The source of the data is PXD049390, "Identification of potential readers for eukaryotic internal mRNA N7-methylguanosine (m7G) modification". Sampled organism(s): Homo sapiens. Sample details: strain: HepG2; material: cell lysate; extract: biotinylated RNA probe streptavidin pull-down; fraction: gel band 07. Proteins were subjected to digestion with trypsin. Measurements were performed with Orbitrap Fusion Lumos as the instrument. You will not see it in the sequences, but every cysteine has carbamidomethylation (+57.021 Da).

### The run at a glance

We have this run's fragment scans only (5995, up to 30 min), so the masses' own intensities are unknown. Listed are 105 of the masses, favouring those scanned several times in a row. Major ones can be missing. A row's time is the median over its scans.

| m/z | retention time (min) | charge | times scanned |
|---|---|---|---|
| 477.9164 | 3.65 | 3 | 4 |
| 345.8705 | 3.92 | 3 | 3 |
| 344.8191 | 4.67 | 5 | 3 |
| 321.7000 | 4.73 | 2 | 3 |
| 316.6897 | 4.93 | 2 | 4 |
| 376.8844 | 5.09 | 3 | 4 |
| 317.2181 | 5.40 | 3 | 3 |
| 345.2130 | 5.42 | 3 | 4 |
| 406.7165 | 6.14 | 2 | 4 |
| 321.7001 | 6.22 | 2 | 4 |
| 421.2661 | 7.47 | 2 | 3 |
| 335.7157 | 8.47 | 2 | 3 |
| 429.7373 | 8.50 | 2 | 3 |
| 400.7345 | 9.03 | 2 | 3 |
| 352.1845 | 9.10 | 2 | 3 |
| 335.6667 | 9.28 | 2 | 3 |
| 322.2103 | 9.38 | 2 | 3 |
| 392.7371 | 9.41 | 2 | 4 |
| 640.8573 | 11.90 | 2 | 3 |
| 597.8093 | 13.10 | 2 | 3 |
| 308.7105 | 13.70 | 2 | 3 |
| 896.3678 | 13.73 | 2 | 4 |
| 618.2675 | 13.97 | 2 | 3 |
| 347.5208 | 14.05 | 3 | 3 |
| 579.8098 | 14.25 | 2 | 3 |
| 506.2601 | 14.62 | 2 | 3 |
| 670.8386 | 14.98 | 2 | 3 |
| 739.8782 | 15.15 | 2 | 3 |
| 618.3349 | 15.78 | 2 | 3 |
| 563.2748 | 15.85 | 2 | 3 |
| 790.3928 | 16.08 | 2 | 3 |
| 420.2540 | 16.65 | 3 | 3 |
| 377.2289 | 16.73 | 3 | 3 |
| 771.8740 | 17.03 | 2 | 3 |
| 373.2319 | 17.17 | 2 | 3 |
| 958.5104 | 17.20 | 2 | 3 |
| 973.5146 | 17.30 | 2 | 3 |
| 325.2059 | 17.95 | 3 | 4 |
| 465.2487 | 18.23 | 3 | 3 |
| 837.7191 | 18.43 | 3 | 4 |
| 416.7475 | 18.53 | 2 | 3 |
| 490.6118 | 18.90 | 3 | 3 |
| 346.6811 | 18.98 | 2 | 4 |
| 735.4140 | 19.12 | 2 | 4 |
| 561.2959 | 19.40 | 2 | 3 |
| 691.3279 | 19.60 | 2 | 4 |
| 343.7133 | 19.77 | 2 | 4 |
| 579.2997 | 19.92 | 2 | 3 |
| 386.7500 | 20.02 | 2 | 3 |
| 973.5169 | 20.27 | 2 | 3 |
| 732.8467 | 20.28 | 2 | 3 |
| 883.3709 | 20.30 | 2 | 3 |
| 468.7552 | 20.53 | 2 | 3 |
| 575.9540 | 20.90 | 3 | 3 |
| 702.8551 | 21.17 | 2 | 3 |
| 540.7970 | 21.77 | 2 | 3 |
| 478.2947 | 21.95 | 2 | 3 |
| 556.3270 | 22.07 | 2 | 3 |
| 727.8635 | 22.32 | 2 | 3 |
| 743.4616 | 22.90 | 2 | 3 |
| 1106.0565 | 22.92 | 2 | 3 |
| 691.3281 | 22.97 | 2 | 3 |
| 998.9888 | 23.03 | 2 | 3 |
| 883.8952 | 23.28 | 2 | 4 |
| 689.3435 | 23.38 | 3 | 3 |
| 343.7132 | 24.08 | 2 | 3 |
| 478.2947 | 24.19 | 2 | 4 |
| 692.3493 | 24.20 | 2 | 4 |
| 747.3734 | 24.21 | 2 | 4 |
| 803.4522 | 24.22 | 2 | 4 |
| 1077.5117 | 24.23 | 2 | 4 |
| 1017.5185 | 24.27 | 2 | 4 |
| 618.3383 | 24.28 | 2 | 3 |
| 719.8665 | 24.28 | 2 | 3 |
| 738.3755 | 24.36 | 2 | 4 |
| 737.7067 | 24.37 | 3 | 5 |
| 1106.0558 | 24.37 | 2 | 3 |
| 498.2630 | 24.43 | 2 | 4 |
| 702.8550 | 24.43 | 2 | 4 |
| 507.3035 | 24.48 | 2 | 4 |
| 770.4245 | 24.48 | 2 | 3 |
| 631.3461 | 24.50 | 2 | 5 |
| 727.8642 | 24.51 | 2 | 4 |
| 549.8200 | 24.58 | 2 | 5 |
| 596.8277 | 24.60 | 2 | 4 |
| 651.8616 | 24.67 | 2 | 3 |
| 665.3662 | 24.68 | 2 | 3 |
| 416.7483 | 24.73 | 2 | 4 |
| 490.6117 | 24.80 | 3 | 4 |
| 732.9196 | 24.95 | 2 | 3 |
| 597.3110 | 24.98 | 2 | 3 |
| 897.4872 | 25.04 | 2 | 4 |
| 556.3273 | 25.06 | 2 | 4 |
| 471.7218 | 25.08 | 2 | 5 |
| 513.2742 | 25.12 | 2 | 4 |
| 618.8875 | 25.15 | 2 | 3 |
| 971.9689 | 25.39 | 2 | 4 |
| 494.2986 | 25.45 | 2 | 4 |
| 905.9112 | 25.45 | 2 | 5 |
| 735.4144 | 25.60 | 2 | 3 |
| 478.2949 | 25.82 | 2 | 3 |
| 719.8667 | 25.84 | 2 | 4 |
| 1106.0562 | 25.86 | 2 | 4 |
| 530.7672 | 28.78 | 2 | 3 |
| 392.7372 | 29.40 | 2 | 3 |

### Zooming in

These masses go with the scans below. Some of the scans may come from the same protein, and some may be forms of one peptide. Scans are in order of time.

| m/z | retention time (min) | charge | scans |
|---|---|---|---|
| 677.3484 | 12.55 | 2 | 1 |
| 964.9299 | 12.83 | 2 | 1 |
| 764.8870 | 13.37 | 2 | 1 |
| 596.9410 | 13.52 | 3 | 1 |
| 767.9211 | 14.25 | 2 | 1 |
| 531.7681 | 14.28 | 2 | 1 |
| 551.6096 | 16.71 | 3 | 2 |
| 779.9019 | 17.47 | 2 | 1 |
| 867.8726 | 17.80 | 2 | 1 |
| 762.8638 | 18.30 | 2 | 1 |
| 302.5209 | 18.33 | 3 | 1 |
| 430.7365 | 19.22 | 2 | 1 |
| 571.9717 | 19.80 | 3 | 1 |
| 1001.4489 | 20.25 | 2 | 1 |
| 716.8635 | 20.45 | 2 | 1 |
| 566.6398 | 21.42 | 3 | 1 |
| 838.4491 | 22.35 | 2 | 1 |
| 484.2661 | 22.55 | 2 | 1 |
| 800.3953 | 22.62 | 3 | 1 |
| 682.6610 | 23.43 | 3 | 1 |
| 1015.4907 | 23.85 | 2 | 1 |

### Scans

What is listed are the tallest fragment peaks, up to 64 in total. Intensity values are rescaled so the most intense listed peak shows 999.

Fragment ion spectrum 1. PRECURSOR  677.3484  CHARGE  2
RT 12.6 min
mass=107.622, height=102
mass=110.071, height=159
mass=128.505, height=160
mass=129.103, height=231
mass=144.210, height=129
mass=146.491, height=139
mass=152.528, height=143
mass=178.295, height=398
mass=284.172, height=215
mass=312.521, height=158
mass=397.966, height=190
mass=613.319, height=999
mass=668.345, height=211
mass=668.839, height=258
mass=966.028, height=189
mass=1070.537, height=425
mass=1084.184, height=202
Proposed sequence: none found

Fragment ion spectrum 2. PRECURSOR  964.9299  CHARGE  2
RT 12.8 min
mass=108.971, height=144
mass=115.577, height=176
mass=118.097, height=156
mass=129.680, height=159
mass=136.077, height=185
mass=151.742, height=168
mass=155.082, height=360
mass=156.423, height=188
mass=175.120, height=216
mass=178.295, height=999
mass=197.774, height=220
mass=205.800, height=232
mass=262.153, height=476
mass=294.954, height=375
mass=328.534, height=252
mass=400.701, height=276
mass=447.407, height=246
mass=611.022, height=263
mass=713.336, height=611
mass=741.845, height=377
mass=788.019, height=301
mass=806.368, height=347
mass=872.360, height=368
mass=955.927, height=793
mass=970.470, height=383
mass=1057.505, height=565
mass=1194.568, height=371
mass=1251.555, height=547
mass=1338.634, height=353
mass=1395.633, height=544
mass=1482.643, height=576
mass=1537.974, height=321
Proposed sequence: GPYESGSGHSSGLGHQESR 0.99
Source protein: Hornerin (HRNR, Q86YZ3), a common contaminant
Explained peaks: 136.08 = immonium Y | 155.08 = b2 | 175.12 = y1 | 262.15 = y2 | 713.34 = y6 | 741.85 = y15 2+ | 806.37 = y16 2+ | 872.36 = b9 | 955.93 = prec-H2O 2+ | 970.47 = y9 | 1057.51 = y10 | 1194.57 = y11 | 1338.63 = y13 | 1395.63 = y14

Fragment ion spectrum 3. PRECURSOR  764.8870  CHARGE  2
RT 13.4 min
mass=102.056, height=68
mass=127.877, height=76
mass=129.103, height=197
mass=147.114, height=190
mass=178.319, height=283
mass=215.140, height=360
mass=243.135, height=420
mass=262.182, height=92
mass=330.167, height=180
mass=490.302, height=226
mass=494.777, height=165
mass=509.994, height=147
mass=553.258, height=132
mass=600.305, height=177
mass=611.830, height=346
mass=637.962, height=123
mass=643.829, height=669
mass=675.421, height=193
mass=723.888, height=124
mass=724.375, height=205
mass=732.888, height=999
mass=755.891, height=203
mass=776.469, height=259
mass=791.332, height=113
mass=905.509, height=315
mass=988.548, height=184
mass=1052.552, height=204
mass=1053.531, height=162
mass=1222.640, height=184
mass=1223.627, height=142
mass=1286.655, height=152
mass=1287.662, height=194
Proposed sequence: LESFM(ox)ETGKGASKK 0.99
Source protein: Interferon-inducible double-stranded RNA-dependent protein kinase activator A (PRKRA, O75569)
Explained peaks: 102.06 = immonium E | 129.10 = y1-H2O | 147.11 = y1 | 215.14 = a2 | 243.14 = b2 | 330.17 = b3 | 490.30 = y5 | 600.31 = y11 2+ | 611.83 = y12-CH4SO 2+ | 643.83 = y12 2+ | 675.42 = y7 | 755.89 = prec-H2O 2+ | 776.47 = y8 | 905.51 = y9 | 988.55 = y10-CH4SO | 1052.55 = y10 | 1286.66 = y12 | 1287.66 = y12 isotope

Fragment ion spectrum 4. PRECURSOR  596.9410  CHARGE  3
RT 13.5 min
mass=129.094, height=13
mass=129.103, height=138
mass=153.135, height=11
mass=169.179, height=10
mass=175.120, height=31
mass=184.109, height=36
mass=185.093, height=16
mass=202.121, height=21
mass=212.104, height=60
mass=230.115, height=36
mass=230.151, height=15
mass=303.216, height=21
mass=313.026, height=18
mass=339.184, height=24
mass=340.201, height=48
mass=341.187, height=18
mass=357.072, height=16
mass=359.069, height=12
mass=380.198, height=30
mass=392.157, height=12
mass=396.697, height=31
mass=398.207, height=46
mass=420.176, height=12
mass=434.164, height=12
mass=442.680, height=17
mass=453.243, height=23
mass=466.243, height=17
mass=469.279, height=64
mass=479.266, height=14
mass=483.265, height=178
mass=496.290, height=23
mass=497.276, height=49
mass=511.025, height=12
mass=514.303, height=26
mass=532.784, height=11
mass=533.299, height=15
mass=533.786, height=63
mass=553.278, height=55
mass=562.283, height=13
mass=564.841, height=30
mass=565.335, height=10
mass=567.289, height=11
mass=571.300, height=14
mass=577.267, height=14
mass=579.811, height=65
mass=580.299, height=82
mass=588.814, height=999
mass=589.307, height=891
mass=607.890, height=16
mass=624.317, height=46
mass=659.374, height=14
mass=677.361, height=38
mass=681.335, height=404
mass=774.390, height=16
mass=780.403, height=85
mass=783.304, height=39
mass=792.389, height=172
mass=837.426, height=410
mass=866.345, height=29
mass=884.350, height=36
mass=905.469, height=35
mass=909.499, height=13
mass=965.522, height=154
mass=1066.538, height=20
Proposed sequence: none found
Seems to contain ions of: QTKGVGASGSFR [z=2] - 175.12 = y1 | 230.12 = b2 | 466.24 = y4 | 681.34 = y7 | 780.40 = y8 | 837.43 = y9 | 965.52 = y10

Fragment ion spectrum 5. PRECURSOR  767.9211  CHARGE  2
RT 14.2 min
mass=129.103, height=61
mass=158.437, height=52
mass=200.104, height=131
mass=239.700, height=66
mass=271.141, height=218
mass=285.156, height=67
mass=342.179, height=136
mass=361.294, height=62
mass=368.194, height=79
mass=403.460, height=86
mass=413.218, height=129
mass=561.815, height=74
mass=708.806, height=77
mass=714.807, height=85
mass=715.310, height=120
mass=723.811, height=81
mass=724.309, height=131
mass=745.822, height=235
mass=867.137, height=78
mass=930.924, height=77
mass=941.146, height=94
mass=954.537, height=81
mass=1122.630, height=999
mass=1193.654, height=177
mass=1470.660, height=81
Proposed sequence: AQAAAPASVPAQ(deam)APKR 0.80; else something else 0.20
Source protein: Large ribosomal subunit protein eL29 (RPL29, P47914), if the peptide is right
Explained peaks: 200.10 = b2 | 271.14 = b3 | 342.18 = b4 | 413.22 = b5 | 561.82 = y11 2+ | 954.54 = y9 | 1122.63 = y11 | 1193.65 = y12

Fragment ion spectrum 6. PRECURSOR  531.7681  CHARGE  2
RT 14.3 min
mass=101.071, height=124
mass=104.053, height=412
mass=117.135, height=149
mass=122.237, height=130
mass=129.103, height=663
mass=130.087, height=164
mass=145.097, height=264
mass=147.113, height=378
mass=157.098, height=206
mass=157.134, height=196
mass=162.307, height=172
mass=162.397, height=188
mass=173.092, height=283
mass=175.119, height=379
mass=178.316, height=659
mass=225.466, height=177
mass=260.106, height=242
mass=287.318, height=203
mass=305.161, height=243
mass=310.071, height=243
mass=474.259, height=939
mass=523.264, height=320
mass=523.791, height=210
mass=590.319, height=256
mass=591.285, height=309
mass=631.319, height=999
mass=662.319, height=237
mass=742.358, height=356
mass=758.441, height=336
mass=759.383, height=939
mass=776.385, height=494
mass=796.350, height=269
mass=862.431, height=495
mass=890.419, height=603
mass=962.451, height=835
Proposed sequence: no confident match

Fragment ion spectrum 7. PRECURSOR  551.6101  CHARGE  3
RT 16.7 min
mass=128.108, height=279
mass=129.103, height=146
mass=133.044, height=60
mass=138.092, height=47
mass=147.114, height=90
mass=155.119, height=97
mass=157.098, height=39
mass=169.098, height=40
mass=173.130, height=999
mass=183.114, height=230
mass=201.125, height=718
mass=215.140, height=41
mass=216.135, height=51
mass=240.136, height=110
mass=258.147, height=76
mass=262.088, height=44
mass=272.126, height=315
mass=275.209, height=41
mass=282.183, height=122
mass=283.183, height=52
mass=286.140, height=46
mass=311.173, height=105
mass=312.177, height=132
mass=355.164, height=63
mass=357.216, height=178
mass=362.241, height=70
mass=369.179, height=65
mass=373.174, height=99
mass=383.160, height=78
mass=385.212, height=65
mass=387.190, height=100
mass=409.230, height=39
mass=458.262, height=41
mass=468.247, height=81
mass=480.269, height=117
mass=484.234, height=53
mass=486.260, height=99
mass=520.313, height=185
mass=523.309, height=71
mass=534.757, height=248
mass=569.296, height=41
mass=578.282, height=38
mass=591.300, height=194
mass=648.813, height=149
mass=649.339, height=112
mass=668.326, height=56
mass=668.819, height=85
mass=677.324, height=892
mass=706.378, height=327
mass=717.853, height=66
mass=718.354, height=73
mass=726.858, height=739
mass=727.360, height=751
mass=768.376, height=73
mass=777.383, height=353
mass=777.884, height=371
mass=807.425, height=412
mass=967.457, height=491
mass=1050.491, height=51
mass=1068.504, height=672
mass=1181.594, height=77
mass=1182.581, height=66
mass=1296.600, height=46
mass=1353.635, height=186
Proposed sequence: VTVGDITCTGEGTSKK 0.99
Source protein: Interferon-inducible double-stranded RNA-dependent protein kinase activator A (PRKRA, O75569)
Explained peaks: 129.10 = y1-H2O | 133.04 = immonium C(cam) | 147.11 = y1 | 157.10 = internal VG | 173.13 = a2 | 183.11 = b2-H2O | 201.13 = b2 | 215.14 = internal IT | 216.14 = internal SK | 240.14 = internal TVG-H2O | 258.15 = internal TVG | 262.09 = internal TC | 272.13 = internal VGD | 275.21 = y2 | 282.18 = b3-H2O | 286.14 = internal GDI | 357.22 = b4 | 362.24 = y3 | 373.17 = internal TVGD | 385.21 = internal VGDI | 387.19 = internal GDIT | 484.23 = y9 2+ | 520.31 = y5 | 534.76 = y10 2+ | 591.30 = y11 2+ | 648.81 = y12 2+ | 677.32 = y13 2+ | 706.38 = y7 | 717.85 = y14-H2O 2+ | 718.35 = y14-H2O 2+ isotope | 726.86 = y14 2+ | 727.36 = y14 2+ isotope | 768.38 = y15-H2O 2+ | 777.38 = y15 2+ | 777.88 = y15 2+ isotope | 807.43 = y8 | 967.46 = y9 | 1050.49 = y10-H2O | 1068.50 = y10 | 1181.59 = y11 | 1353.64 = y13

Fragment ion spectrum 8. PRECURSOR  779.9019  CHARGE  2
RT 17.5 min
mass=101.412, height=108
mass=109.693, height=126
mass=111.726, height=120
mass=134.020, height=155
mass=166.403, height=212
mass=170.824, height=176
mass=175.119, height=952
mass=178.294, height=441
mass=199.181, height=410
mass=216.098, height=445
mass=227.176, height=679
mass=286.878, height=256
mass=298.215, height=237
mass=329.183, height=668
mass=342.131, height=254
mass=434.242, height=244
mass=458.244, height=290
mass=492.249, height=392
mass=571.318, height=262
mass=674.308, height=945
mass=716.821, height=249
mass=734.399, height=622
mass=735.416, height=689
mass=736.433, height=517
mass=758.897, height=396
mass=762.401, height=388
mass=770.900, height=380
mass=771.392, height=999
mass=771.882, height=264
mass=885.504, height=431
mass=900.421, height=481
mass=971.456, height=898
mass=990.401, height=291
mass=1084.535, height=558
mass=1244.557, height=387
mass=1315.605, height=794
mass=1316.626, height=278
Proposed sequence: LLACIASRPGQCGR 0.90
Source protein: Small ribosomal subunit protein eS8 (RPS8, P62241)
Explained peaks: 175.12 = y1 | 199.18 = a2 | 227.18 = b2 | 298.22 = b3 | 458.24 = b4 | 674.31 = y6 | 770.90 = prec-H2O 2+ | 771.39 = prec-NH3 2+ | 885.50 = b8 | 900.42 = y8-NH3 | 971.46 = y9-NH3 | 1084.54 = y10-NH3 | 1244.56 = y11-NH3 | 1315.61 = y12-NH3

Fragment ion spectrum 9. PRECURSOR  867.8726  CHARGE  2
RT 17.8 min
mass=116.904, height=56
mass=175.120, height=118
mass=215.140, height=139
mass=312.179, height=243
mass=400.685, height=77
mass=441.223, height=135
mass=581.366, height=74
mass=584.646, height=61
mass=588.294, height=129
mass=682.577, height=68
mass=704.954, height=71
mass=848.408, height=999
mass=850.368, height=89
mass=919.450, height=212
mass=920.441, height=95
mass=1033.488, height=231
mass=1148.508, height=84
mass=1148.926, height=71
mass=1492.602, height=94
Proposed sequence: IEDDNDNAPYFEHR 0.99
Source protein: Desmocollin-1 (DSC1, Q08554), a common contaminant
Explained peaks: 175.12 = y1 | 215.14 = a2 | 312.18 = y2 | 441.22 = y3 | 588.29 = y4 | 848.41 = y6 | 919.45 = y7 | 1033.49 = y8 | 1148.51 = y9 | 1492.60 = y12

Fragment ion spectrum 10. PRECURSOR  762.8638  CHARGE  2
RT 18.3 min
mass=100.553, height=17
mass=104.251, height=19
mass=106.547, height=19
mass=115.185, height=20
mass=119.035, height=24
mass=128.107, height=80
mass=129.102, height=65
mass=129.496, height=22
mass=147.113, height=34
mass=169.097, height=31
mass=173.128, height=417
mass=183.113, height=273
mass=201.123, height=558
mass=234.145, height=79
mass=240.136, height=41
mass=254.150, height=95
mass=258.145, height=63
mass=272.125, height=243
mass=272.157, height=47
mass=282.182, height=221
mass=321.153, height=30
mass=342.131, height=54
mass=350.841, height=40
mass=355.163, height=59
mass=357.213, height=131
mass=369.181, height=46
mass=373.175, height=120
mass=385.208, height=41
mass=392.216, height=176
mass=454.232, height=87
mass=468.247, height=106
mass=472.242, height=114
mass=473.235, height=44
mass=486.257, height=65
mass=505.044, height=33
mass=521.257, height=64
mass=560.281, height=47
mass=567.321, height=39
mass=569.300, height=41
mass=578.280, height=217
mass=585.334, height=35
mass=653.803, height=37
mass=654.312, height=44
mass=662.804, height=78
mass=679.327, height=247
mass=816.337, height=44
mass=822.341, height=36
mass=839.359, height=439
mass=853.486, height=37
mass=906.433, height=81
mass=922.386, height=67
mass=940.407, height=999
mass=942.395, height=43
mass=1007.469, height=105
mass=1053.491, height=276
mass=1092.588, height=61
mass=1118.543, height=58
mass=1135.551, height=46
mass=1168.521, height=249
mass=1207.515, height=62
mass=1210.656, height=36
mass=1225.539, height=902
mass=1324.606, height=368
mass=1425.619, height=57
Compared with scan 7, this peptide measures about 128.10 Da lighter. Shared peaks include scan 7's b2, b4 and y1. Shifted by that mass: that scan's y3 to 234.15 (y2 here), y5 to 392.22 (y4 here), y7 to 578.28 (y6 here), y8 to 679.33 (y7 here), y9 to 839.36 (y8 here).
Proposed sequence: VTVGDITCTGEGTSK 0.99
Source protein: Interferon-inducible double-stranded RNA-dependent protein kinase activator A (PRKRA, O75569)
Explained peaks: 129.10 = y1-H2O | 147.11 = y1 | 173.13 = a2 | 183.11 = b2-H2O | 201.12 = b2 | 234.15 = y2 | 240.14 = internal TVG-H2O | 258.15 = internal TVG | 272.13 = internal VGD | 282.18 = b3-H2O | 357.21 = b4 | 373.18 = internal TVGD | 385.21 = internal VGDI | 392.22 = y4 | 454.23 = b5-H2O | 472.24 = b5 | 521.26 = y5 | 567.32 = b6-H2O | 578.28 = y6 | 653.80 = y13-H2O 2+ | 662.80 = y13 2+ | 679.33 = y7 | 839.36 = y8 | 940.41 = y9 | 1053.49 = y10 | 1168.52 = y11 | 1225.54 = y12 | 1324.61 = y13

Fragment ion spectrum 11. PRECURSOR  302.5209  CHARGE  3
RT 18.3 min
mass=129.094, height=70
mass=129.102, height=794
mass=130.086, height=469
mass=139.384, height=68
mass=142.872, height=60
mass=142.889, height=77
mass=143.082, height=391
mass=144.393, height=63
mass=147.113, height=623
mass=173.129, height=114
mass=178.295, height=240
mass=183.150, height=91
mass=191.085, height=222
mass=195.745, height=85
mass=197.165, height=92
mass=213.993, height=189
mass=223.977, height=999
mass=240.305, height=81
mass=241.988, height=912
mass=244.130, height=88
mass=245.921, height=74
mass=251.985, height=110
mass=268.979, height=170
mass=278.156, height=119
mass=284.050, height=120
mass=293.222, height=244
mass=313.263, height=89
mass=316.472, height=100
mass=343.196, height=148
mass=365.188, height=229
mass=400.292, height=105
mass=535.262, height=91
Proposed sequence: no confident match

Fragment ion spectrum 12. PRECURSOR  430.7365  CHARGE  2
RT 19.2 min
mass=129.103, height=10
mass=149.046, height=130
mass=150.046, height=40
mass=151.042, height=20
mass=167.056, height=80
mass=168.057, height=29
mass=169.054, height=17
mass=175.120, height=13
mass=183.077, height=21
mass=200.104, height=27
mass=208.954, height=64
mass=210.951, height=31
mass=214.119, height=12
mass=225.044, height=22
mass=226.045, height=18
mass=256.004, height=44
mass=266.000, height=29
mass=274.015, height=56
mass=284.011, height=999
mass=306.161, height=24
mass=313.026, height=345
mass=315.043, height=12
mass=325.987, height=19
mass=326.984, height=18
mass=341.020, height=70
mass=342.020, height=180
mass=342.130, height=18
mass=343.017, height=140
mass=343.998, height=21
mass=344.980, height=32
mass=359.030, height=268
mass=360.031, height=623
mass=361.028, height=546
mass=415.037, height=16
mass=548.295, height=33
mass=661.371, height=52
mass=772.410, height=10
Proposed sequence: AQILEMR 0.90
Source protein: Serpin B12 (SERPINB12, Q96P63) (or a close relative)
Explained peaks: 175.12 = y1 | 183.08 = b2-NH3 | 200.10 = b2 | 306.16 = y2 | 548.30 = y4 | 661.37 = y5 | 772.41 = y6-NH3

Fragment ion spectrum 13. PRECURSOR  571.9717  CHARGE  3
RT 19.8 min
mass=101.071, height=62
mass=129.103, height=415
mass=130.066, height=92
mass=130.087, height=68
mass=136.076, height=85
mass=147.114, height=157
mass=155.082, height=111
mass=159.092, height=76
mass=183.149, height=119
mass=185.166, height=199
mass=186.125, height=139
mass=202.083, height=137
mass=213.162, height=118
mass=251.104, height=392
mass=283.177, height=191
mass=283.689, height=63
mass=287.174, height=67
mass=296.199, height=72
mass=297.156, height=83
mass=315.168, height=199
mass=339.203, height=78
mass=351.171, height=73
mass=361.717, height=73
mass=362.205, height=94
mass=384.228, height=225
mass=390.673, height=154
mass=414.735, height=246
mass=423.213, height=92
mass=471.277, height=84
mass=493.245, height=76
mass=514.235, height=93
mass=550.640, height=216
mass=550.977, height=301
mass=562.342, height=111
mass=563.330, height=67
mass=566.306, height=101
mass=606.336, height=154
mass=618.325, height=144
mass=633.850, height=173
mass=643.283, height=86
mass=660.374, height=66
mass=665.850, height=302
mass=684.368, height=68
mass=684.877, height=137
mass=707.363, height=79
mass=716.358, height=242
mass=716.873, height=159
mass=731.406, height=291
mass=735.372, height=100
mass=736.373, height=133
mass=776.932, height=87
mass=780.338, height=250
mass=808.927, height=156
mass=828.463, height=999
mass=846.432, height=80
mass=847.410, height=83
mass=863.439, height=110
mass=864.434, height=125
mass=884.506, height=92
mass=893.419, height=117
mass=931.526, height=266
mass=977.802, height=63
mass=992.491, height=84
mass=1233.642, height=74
Proposed sequence: PGKTPIQVLHEYGM(ox)K 0.99
Source protein: Interferon-inducible double-stranded RNA-dependent protein kinase activator A (PRKRA, O75569)
Explained peaks: 101.07 = immonium Q | 129.10 = y1-H2O | 130.09 = y1-NH3 | 136.08 = immonium Y | 147.11 = y1 | 155.08 = b2 | 283.18 = b3 | 287.17 = y3-CH4SO | 339.20 = internal PIQ | 351.17 = y3 | 361.72 = b7 2+ | 384.23 = b4 | 390.67 = y6 2+ | 514.24 = y4 | 550.64 = prec-CH4SO 3+ | 550.98 = prec-CH4SO 3+ isotope | 566.31 = prec-NH3 3+ | 633.85 = y11-CH4SO 2+ | 643.28 = y5 | 665.85 = y11 2+ | 707.36 = y12-H2O 2+ | 776.93 = y14-CH4SO 2+ | 780.34 = y6 | 808.93 = y14 2+ | 893.42 = y7 | 992.49 = y8 | 1233.64 = y10

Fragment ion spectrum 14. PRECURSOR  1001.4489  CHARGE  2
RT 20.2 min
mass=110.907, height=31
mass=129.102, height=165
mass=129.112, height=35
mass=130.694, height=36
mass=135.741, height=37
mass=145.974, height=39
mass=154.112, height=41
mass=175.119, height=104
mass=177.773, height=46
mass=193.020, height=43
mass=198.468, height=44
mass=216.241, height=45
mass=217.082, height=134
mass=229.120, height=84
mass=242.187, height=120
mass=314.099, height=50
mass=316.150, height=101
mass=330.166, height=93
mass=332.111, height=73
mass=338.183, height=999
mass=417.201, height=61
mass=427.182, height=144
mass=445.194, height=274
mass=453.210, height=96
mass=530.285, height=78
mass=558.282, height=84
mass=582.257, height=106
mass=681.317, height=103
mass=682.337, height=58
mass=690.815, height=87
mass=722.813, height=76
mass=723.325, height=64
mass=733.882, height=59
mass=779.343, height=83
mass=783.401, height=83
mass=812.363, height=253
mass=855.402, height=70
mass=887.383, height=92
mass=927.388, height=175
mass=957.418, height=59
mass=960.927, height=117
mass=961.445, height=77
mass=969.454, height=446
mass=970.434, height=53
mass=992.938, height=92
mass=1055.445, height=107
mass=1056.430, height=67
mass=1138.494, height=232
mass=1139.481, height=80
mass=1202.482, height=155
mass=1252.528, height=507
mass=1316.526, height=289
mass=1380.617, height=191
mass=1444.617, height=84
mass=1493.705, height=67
Proposed sequence: LDSELKNM(ox)QDMVEDYR 0.99
Source protein: Keratin, type II cytoskeletal 1 (KRT1, P04264) (or a close relative), a common contaminant
Explained peaks: 129.11 = immonium R | 175.12 = y1 | 217.08 = internal SE | 229.12 = b2 | 242.19 = internal LK | 314.10 = internal DSE-H2O | 316.15 = b3 | 330.17 = internal SEL | 332.11 = internal DSE | 338.18 = y2 | 417.20 = a4 | 427.18 = b4-H2O | 445.19 = b4 | 453.21 = y3 | 530.29 = a5 | 558.28 = b5 | 582.26 = y4 | 681.32 = y5 | 690.82 = y11-CH4SO 2+ | 722.81 = y11 2+ | 812.36 = y6 | 887.38 = y14 2+ | 927.39 = y7 | 969.45 = prec-CH4SO 2+ | 992.94 = prec-NH3 2+ | 1055.45 = y8 | 1202.48 = y9 | 1252.53 = y10-CH4SO | 1316.53 = y10 | 1380.62 = y11-CH4SO | 1444.62 = y11 | 1493.71 = y12-CH4SO

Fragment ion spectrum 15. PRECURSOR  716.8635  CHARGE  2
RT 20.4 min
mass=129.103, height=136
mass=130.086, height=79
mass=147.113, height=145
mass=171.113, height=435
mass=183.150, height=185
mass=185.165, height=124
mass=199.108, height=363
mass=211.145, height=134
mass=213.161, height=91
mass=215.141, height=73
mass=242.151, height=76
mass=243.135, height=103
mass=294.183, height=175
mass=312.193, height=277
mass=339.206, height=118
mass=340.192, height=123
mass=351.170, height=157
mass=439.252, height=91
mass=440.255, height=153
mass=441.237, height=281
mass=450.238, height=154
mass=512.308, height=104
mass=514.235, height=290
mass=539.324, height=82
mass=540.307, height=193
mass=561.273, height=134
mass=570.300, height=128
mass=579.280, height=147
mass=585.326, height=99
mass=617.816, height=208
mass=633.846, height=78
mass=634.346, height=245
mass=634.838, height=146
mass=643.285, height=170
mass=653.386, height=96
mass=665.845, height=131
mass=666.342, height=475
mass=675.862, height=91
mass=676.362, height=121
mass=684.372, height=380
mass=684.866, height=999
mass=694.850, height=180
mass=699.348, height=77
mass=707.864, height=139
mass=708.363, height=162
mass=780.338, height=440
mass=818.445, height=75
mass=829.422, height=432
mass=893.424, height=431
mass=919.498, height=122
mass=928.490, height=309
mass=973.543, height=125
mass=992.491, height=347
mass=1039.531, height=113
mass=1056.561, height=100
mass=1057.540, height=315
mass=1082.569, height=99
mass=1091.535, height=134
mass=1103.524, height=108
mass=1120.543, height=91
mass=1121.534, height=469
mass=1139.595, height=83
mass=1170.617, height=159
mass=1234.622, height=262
Compared with scan 13, the neutral mass is about 281.18 Da lighter. Recurring here: scan 13's y1, y3, y4, y5, y6, y7 and y8.
Proposed sequence: TPIQ(deam)VLHEYGM(ox)K 0.99
Source protein: Interferon-inducible double-stranded RNA-dependent protein kinase activator A (PRKRA, O75569)
Explained peaks: 129.10 = y1-H2O | 130.09 = y1-NH3 | 147.11 = y1 | 171.11 = a2 | 183.15 = internal PI-CO | 185.17 = internal VL-CO | 199.11 = b2 | 211.15 = internal PI | 213.16 = internal VL | 215.14 = internal IQ(deam)-CO | 243.14 = internal IQ(deam) | 294.18 = b3-H2O | 312.19 = b3 | 340.19 = internal PIQ(deam) | 351.17 = y3 | 441.24 = b4 | 450.24 = y4-CH4SO | 512.31 = a5 | 514.24 = y4 | 540.31 = b5 | 561.27 = y9 2+ | 570.30 = b10 2+ | 579.28 = y5-CH4SO | 617.82 = y10 2+ | 643.29 = y5 | 653.39 = b6 | 666.34 = y11 2+ | 684.87 = prec-CH4SO 2+ | 707.86 = prec-H2O 2+ | 708.36 = prec-H2O 2+ isotope | 780.34 = y6 | 829.42 = y7-CH4SO | 893.42 = y7 | 919.50 = b8 | 928.49 = y8-CH4SO | 992.49 = y8 | 1057.54 = y9-CH4SO | 1082.57 = b9 | 1103.52 = y9-H2O | 1121.53 = y9 | 1139.60 = b10 | 1170.62 = y10-CH4SO | 1234.62 = y10

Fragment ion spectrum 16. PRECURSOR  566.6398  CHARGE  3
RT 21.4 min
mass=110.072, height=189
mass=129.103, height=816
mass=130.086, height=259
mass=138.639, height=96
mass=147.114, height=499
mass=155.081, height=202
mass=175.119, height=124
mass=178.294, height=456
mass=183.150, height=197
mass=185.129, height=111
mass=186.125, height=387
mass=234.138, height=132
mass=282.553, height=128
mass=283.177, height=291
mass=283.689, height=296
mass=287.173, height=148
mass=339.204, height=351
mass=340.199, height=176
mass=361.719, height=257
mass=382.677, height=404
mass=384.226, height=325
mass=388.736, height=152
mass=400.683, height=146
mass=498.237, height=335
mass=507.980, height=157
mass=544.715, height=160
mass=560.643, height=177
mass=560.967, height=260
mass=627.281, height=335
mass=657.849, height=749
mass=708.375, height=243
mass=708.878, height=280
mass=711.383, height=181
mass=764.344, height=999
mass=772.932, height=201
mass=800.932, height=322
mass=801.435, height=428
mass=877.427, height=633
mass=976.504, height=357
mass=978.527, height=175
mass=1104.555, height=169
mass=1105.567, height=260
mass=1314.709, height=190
Against scan 13, this peptide measures about 16.00 Da lighter. Shared peaks include that scan's b2, b3, b4, b7 2+ and y1. Shifted by that mass, divided by the ion's charge: that scan's y4 to 498.24, y5 to 627.28, y6 to 764.34, y6 2+ to 382.68, y7 to 877.43.
Proposed sequence: PGKTPIQVLHEYGMK 0.99
Source protein: Interferon-inducible double-stranded RNA-dependent protein kinase activator A (PRKRA, O75569)
Explained peaks: 110.07 = immonium H | 129.10 = y1-H2O | 130.09 = y1-NH3 | 147.11 = y1 | 155.08 = b2 | 186.13 = internal GK | 283.18 = b3 | 287.17 = internal GKT | 339.20 = internal PIQ | 361.72 = b7 2+ | 382.68 = y6 2+ | 384.23 = b4 | 498.24 = y4 | 560.64 = prec-H2O 3+ | 560.97 = prec-NH3 3+ | 627.28 = y5 | 657.85 = y11 2+ | 708.38 = y12 2+ | 708.88 = y12 2+ isotope | 764.34 = y6 | 800.93 = y14 2+ | 801.44 = y14 2+ isotope | 877.43 = y7 | 976.50 = y8 | 1104.56 = y9 | 1314.71 = y11

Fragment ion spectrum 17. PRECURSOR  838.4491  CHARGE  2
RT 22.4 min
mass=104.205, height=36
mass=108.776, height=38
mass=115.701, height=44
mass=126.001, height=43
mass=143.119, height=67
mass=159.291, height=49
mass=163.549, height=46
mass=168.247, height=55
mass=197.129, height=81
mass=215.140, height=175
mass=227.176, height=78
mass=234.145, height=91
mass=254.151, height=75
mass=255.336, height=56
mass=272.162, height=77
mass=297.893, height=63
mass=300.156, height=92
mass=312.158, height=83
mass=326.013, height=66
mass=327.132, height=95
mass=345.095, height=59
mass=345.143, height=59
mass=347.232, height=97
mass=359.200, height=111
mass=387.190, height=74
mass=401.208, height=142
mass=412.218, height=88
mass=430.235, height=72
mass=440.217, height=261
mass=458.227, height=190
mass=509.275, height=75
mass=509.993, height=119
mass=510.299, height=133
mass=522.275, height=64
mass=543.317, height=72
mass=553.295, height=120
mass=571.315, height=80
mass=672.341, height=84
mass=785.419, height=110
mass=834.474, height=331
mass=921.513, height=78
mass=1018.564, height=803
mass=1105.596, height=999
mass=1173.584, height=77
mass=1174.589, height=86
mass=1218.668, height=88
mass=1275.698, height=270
Proposed sequence: ADLTGISPSPNLYLSK 0.99
Source protein: Serpin B12 (SERPINB12, Q96P63)
Explained peaks: 197.13 = internal LT-H2O | 215.14 = internal LT | 234.15 = y2 | 272.16 = a3 | 300.16 = b3 | 347.23 = y3 | 387.19 = internal DLTG | 401.21 = b4 | 412.22 = internal SPNL | 430.24 = a5 | 440.22 = b5-H2O | 458.23 = b5 | 509.28 = internal PSPNL | 510.30 = y4 | 543.32 = a6 | 553.30 = y10 2+ | 571.32 = b6 | 672.34 = internal PSPNLY | 834.47 = y7 | 921.51 = y8 | 1018.56 = y9 | 1105.60 = y10 | 1218.67 = y11 | 1275.70 = y12

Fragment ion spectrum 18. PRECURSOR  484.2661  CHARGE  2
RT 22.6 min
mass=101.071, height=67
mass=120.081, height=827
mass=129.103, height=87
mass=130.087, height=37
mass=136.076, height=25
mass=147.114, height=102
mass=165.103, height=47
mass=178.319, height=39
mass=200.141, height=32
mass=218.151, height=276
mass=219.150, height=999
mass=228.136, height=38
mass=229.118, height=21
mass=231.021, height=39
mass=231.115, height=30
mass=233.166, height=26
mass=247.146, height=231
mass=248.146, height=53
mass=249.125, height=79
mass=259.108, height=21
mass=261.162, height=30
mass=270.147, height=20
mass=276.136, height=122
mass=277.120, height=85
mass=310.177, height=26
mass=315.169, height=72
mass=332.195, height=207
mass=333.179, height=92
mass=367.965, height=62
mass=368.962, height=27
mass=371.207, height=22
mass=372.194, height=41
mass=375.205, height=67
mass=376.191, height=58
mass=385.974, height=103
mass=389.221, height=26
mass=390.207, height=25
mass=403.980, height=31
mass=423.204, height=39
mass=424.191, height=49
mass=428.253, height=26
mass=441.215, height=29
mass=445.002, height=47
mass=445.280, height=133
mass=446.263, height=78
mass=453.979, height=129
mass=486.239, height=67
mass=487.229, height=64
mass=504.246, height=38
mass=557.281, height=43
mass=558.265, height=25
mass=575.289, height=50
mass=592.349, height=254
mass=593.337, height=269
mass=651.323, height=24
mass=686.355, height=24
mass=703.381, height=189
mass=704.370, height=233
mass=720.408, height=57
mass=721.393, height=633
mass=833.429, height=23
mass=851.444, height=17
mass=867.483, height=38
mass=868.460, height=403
Proposed sequence: VFQ(deam)FLNAK 0.70; else VFQFLN(deam)AK 0.25
The peaks do not settle the modification site.
Source protein: Large ribosomal subunit protein eL24 (RPL24, P83731)
Explained peaks (best match): 120.08 = immonium F | 129.10 = y1-H2O | 130.09 = y1-NH3 | 147.11 = y1 | 200.14 = y2-H2O | 218.15 = y2 | 219.15 = a2 | 228.14 = internal LN | 233.17 = internal FL-CO | 247.15 = b2 | 249.13 = internal FQ(deam)-CO | 261.16 = internal FL | 277.12 = internal FQ(deam) | 315.17 = y3-NH3 | 332.20 = y3 | 375.21 = internal FLN | 376.19 = b3 | 390.21 = internal Q(deam)FL | 424.19 = internal FQ(deam)F | 428.25 = y4-NH3 | 445.28 = y4 | 504.25 = internal Q(deam)FLN | 592.35 = y5 | 704.37 = y6-NH3 | 721.39 = y6 | 868.46 = y7

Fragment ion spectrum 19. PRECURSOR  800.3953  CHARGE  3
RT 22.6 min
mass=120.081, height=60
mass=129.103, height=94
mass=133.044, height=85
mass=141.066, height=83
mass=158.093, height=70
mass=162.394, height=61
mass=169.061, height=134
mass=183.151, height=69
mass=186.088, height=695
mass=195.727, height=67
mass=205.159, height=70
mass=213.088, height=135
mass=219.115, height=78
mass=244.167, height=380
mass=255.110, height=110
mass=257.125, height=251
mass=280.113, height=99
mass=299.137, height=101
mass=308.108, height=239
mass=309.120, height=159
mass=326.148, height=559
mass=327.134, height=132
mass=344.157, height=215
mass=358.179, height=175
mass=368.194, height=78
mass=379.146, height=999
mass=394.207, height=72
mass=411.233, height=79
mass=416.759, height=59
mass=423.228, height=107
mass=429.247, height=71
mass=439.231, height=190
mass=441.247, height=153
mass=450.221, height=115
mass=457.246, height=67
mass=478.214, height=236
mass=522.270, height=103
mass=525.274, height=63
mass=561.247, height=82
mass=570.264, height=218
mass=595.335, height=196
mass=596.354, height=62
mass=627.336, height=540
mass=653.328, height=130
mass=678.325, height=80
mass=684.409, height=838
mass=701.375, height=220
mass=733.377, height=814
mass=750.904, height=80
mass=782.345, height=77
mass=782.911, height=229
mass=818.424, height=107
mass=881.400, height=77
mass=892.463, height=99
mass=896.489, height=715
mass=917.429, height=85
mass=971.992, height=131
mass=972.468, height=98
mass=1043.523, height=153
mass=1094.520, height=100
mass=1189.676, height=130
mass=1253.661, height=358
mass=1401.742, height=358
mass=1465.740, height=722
Proposed sequence: ANASICFAVPDPLM(ox)PDPSKQPK 0.99
Source protein: Interferon-inducible double-stranded RNA-dependent protein kinase activator A (PRKRA, O75569)
Explained peaks: 120.08 = immonium F | 129.10 = y1-H2O | 133.04 = immonium C(cam) | 158.09 = a2 | 169.06 = b2-NH3 | 186.09 = b2 | 213.09 = internal PD | 219.12 = internal FA | 244.17 = y2 | 257.13 = b3 | 280.11 = internal CF-CO | 308.11 = internal CF | 326.15 = b4-H2O | 327.13 = b4-NH3 | 344.16 = b4 | 358.18 = internal PLM(ox) | 379.15 = internal CFA | 423.23 = internal PDPL | 429.25 = a5 | 439.23 = b5-H2O | 441.25 = internal PSKQ | 457.25 = b5 | 478.21 = internal CFAV | 522.27 = y9 2+ | 525.27 = internal PDPSK | 570.26 = internal PDPLM(ox) | 595.34 = y11-CH4SO 2+ | 627.34 = y11 2+ | 653.33 = internal PDPSKQ | 684.41 = y6 | 701.38 = y13-CH4SO 2+ | 733.38 = y13 2+ | 782.91 = y14 2+ | 818.42 = y15 2+ | 896.49 = y8 | 917.43 = b9-NH3 | 971.99 = y17 2+ | 1043.52 = y9 | 1253.66 = y11 | 1401.74 = y13-CH4SO | 1465.74 = y13

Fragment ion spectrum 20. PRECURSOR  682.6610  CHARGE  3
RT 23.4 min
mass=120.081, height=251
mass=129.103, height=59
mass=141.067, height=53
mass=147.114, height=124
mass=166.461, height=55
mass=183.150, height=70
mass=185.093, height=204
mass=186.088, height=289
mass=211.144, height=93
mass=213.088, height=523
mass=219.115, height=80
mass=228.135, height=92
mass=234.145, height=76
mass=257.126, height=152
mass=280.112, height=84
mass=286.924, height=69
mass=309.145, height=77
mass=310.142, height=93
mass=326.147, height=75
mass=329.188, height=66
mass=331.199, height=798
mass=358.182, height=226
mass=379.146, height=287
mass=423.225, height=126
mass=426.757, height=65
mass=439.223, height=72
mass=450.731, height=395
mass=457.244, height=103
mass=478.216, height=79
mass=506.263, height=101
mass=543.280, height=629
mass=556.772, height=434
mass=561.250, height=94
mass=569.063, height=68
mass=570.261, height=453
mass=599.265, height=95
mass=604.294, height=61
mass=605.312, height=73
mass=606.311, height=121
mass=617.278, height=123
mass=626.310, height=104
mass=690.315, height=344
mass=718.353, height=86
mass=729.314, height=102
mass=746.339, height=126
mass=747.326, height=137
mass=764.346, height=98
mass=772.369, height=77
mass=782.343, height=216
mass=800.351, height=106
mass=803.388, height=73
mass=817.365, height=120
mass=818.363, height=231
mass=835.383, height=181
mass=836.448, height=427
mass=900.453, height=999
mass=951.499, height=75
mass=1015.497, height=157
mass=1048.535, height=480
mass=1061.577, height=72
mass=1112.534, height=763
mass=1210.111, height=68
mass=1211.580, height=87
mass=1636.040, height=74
Compared with scan 19, the neutral mass is about 353.20 Da lighter. Shared peaks include scan 19's b2, b3 and b5. Moved by the same mass, divided by the ion's charge: that scan's y6 to 331.20 (y3 here), y8 to 543.28 (y5 here), y9 to 690.32 (y6 here), y11 to 900.45 (y8 here), y11 2+ to 450.73 (y8 2+ here).
Proposed sequence: ANASICFAVPDPLM(ox)PDPSK 0.99
Source protein: Interferon-inducible double-stranded RNA-dependent protein kinase activator A (PRKRA, O75569)
Explained peaks: 120.08 = immonium F | 129.10 = y1-H2O | 147.11 = y1 | 183.15 = internal PL-CO | 185.09 = internal PS | 186.09 = b2 | 211.14 = internal PL | 213.09 = internal PD | 219.12 = internal FA | 234.15 = y2 | 257.13 = b3 | 310.14 = internal PDP | 326.15 = b4-H2O | 331.20 = y3 | 358.18 = internal PLM(ox) | 379.15 = internal CFA | 423.23 = internal PDPL | 450.73 = y8 2+ | 457.24 = b5 | 478.22 = internal CFAV | 543.28 = y5 | 556.77 = y10 2+ | 570.26 = internal PDPLM(ox) | 599.27 = b6-H2O | 606.31 = y11 2+ | 617.28 = b6 | 690.32 = y6 | 746.34 = b7-H2O | 764.35 = b7 | 817.37 = b8-H2O | 818.36 = b8-NH3 | 835.38 = b8 | 900.45 = y8 | 1048.54 = y10-CH4SO | 1112.53 = y10

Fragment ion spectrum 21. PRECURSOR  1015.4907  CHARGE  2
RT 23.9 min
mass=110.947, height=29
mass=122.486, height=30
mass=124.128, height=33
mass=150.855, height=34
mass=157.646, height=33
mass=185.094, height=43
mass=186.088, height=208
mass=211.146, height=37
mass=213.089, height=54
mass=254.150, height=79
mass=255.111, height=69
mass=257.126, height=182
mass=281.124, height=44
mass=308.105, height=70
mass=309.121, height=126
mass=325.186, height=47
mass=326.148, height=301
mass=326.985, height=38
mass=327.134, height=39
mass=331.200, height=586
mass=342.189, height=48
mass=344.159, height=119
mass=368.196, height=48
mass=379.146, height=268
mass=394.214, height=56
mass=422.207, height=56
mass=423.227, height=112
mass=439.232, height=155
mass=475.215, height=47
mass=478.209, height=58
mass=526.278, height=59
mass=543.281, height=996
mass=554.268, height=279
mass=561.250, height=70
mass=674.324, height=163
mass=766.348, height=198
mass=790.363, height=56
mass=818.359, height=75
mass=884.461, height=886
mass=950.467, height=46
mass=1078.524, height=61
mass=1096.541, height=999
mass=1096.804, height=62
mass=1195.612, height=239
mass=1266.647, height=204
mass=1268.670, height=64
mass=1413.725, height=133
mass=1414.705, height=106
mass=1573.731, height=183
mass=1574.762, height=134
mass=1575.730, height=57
Against scan 20, the neutral mass is about 15.99 Da lighter. Shared peaks include that scan's b2, b3, y3 and y5. Shifted by that mass: that scan's y6 to 674.32, y8 to 884.46, y10 to 1096.54.
Proposed sequence: ANASICFAVPDPLMPDPSK 0.99
Source protein: Interferon-inducible double-stranded RNA-dependent protein kinase activator A (PRKRA, O75569)
Explained peaks: 185.09 = internal PS | 186.09 = b2 | 211.15 = internal PL | 213.09 = internal PD | 257.13 = b3 | 326.15 = b4-H2O | 327.13 = b4-NH3 | 331.20 = y3 | 342.19 = internal PLM | 344.16 = b4 | 379.15 = internal CFA | 423.23 = internal PDPL | 439.23 = b5-H2O | 543.28 = y5 | 554.27 = internal PDPLM | 674.32 = y6 | 818.36 = b8-NH3 | 884.46 = y8 | 1078.52 = y10-H2O | 1096.54 = y10 | 1195.61 = y11 | 1266.65 = y12 | 1413.73 = y13

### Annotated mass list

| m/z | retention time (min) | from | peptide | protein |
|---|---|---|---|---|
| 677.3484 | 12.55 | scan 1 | not assigned | - |
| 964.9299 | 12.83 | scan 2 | GPYESGSGHSSGLGHQESR | HRNR, a contaminant |
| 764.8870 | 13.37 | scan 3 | LESFM(ox)ETGKGASKK | PRKRA |
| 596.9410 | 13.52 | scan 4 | not assigned | - |
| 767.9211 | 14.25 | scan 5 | AQAAAPASVPAQ(deam)APKR (uncertain) | RPL29, if the peptide is right |
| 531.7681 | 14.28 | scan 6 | not assigned | - |
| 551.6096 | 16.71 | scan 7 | VTVGDITCTGEGTSKK | PRKRA |
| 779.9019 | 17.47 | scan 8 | LLACIASRPGQCGR | RPS8 |
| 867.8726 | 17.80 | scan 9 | IEDDNDNAPYFEHR | DSC1, a contaminant |
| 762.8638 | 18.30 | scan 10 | VTVGDITCTGEGTSK | PRKRA |
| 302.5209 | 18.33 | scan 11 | not assigned | - |
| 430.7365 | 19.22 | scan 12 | AQILEMR | SERPINB12 (or a close relative) |
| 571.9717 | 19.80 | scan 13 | PGKTPIQVLHEYGM(ox)K | PRKRA |
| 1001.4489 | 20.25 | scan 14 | LDSELKNM(ox)QDMVEDYR | KRT1 (or a close relative), a contaminant |
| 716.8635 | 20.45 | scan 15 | TPIQ(deam)VLHEYGM(ox)K | PRKRA |
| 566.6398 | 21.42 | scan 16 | PGKTPIQVLHEYGMK | PRKRA |
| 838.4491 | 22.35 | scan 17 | ADLTGISPSPNLYLSK | SERPINB12 |
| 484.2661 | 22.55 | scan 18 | VFQ(deam)FLNAK (site uncertain) | RPL24 |
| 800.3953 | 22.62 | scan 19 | ANASICFAVPDPLM(ox)PDPSKQPK | PRKRA |
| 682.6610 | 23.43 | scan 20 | ANASICFAVPDPLM(ox)PDPSK | PRKRA |
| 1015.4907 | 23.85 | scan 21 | ANASICFAVPDPLMPDPSK | PRKRA |

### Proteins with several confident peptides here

- Scans 3, 7, 10, 13, 15, 16, 19, 20 and 21: 7 peptides of Interferon-inducible double-stranded RNA-dependent protein kinase activator A (PRKRA, O75569). These scans cover residues 31-45, 70-85, 101-122 and 165-178 of its 313 residues.
- Scans 12 and 17: 2 peptides of Serpin B12 (SERPINB12, Q96P63). These scans cover residues 240-246 and 328-343 of its 405 residues. 1 of the peptides could also come from a close relative.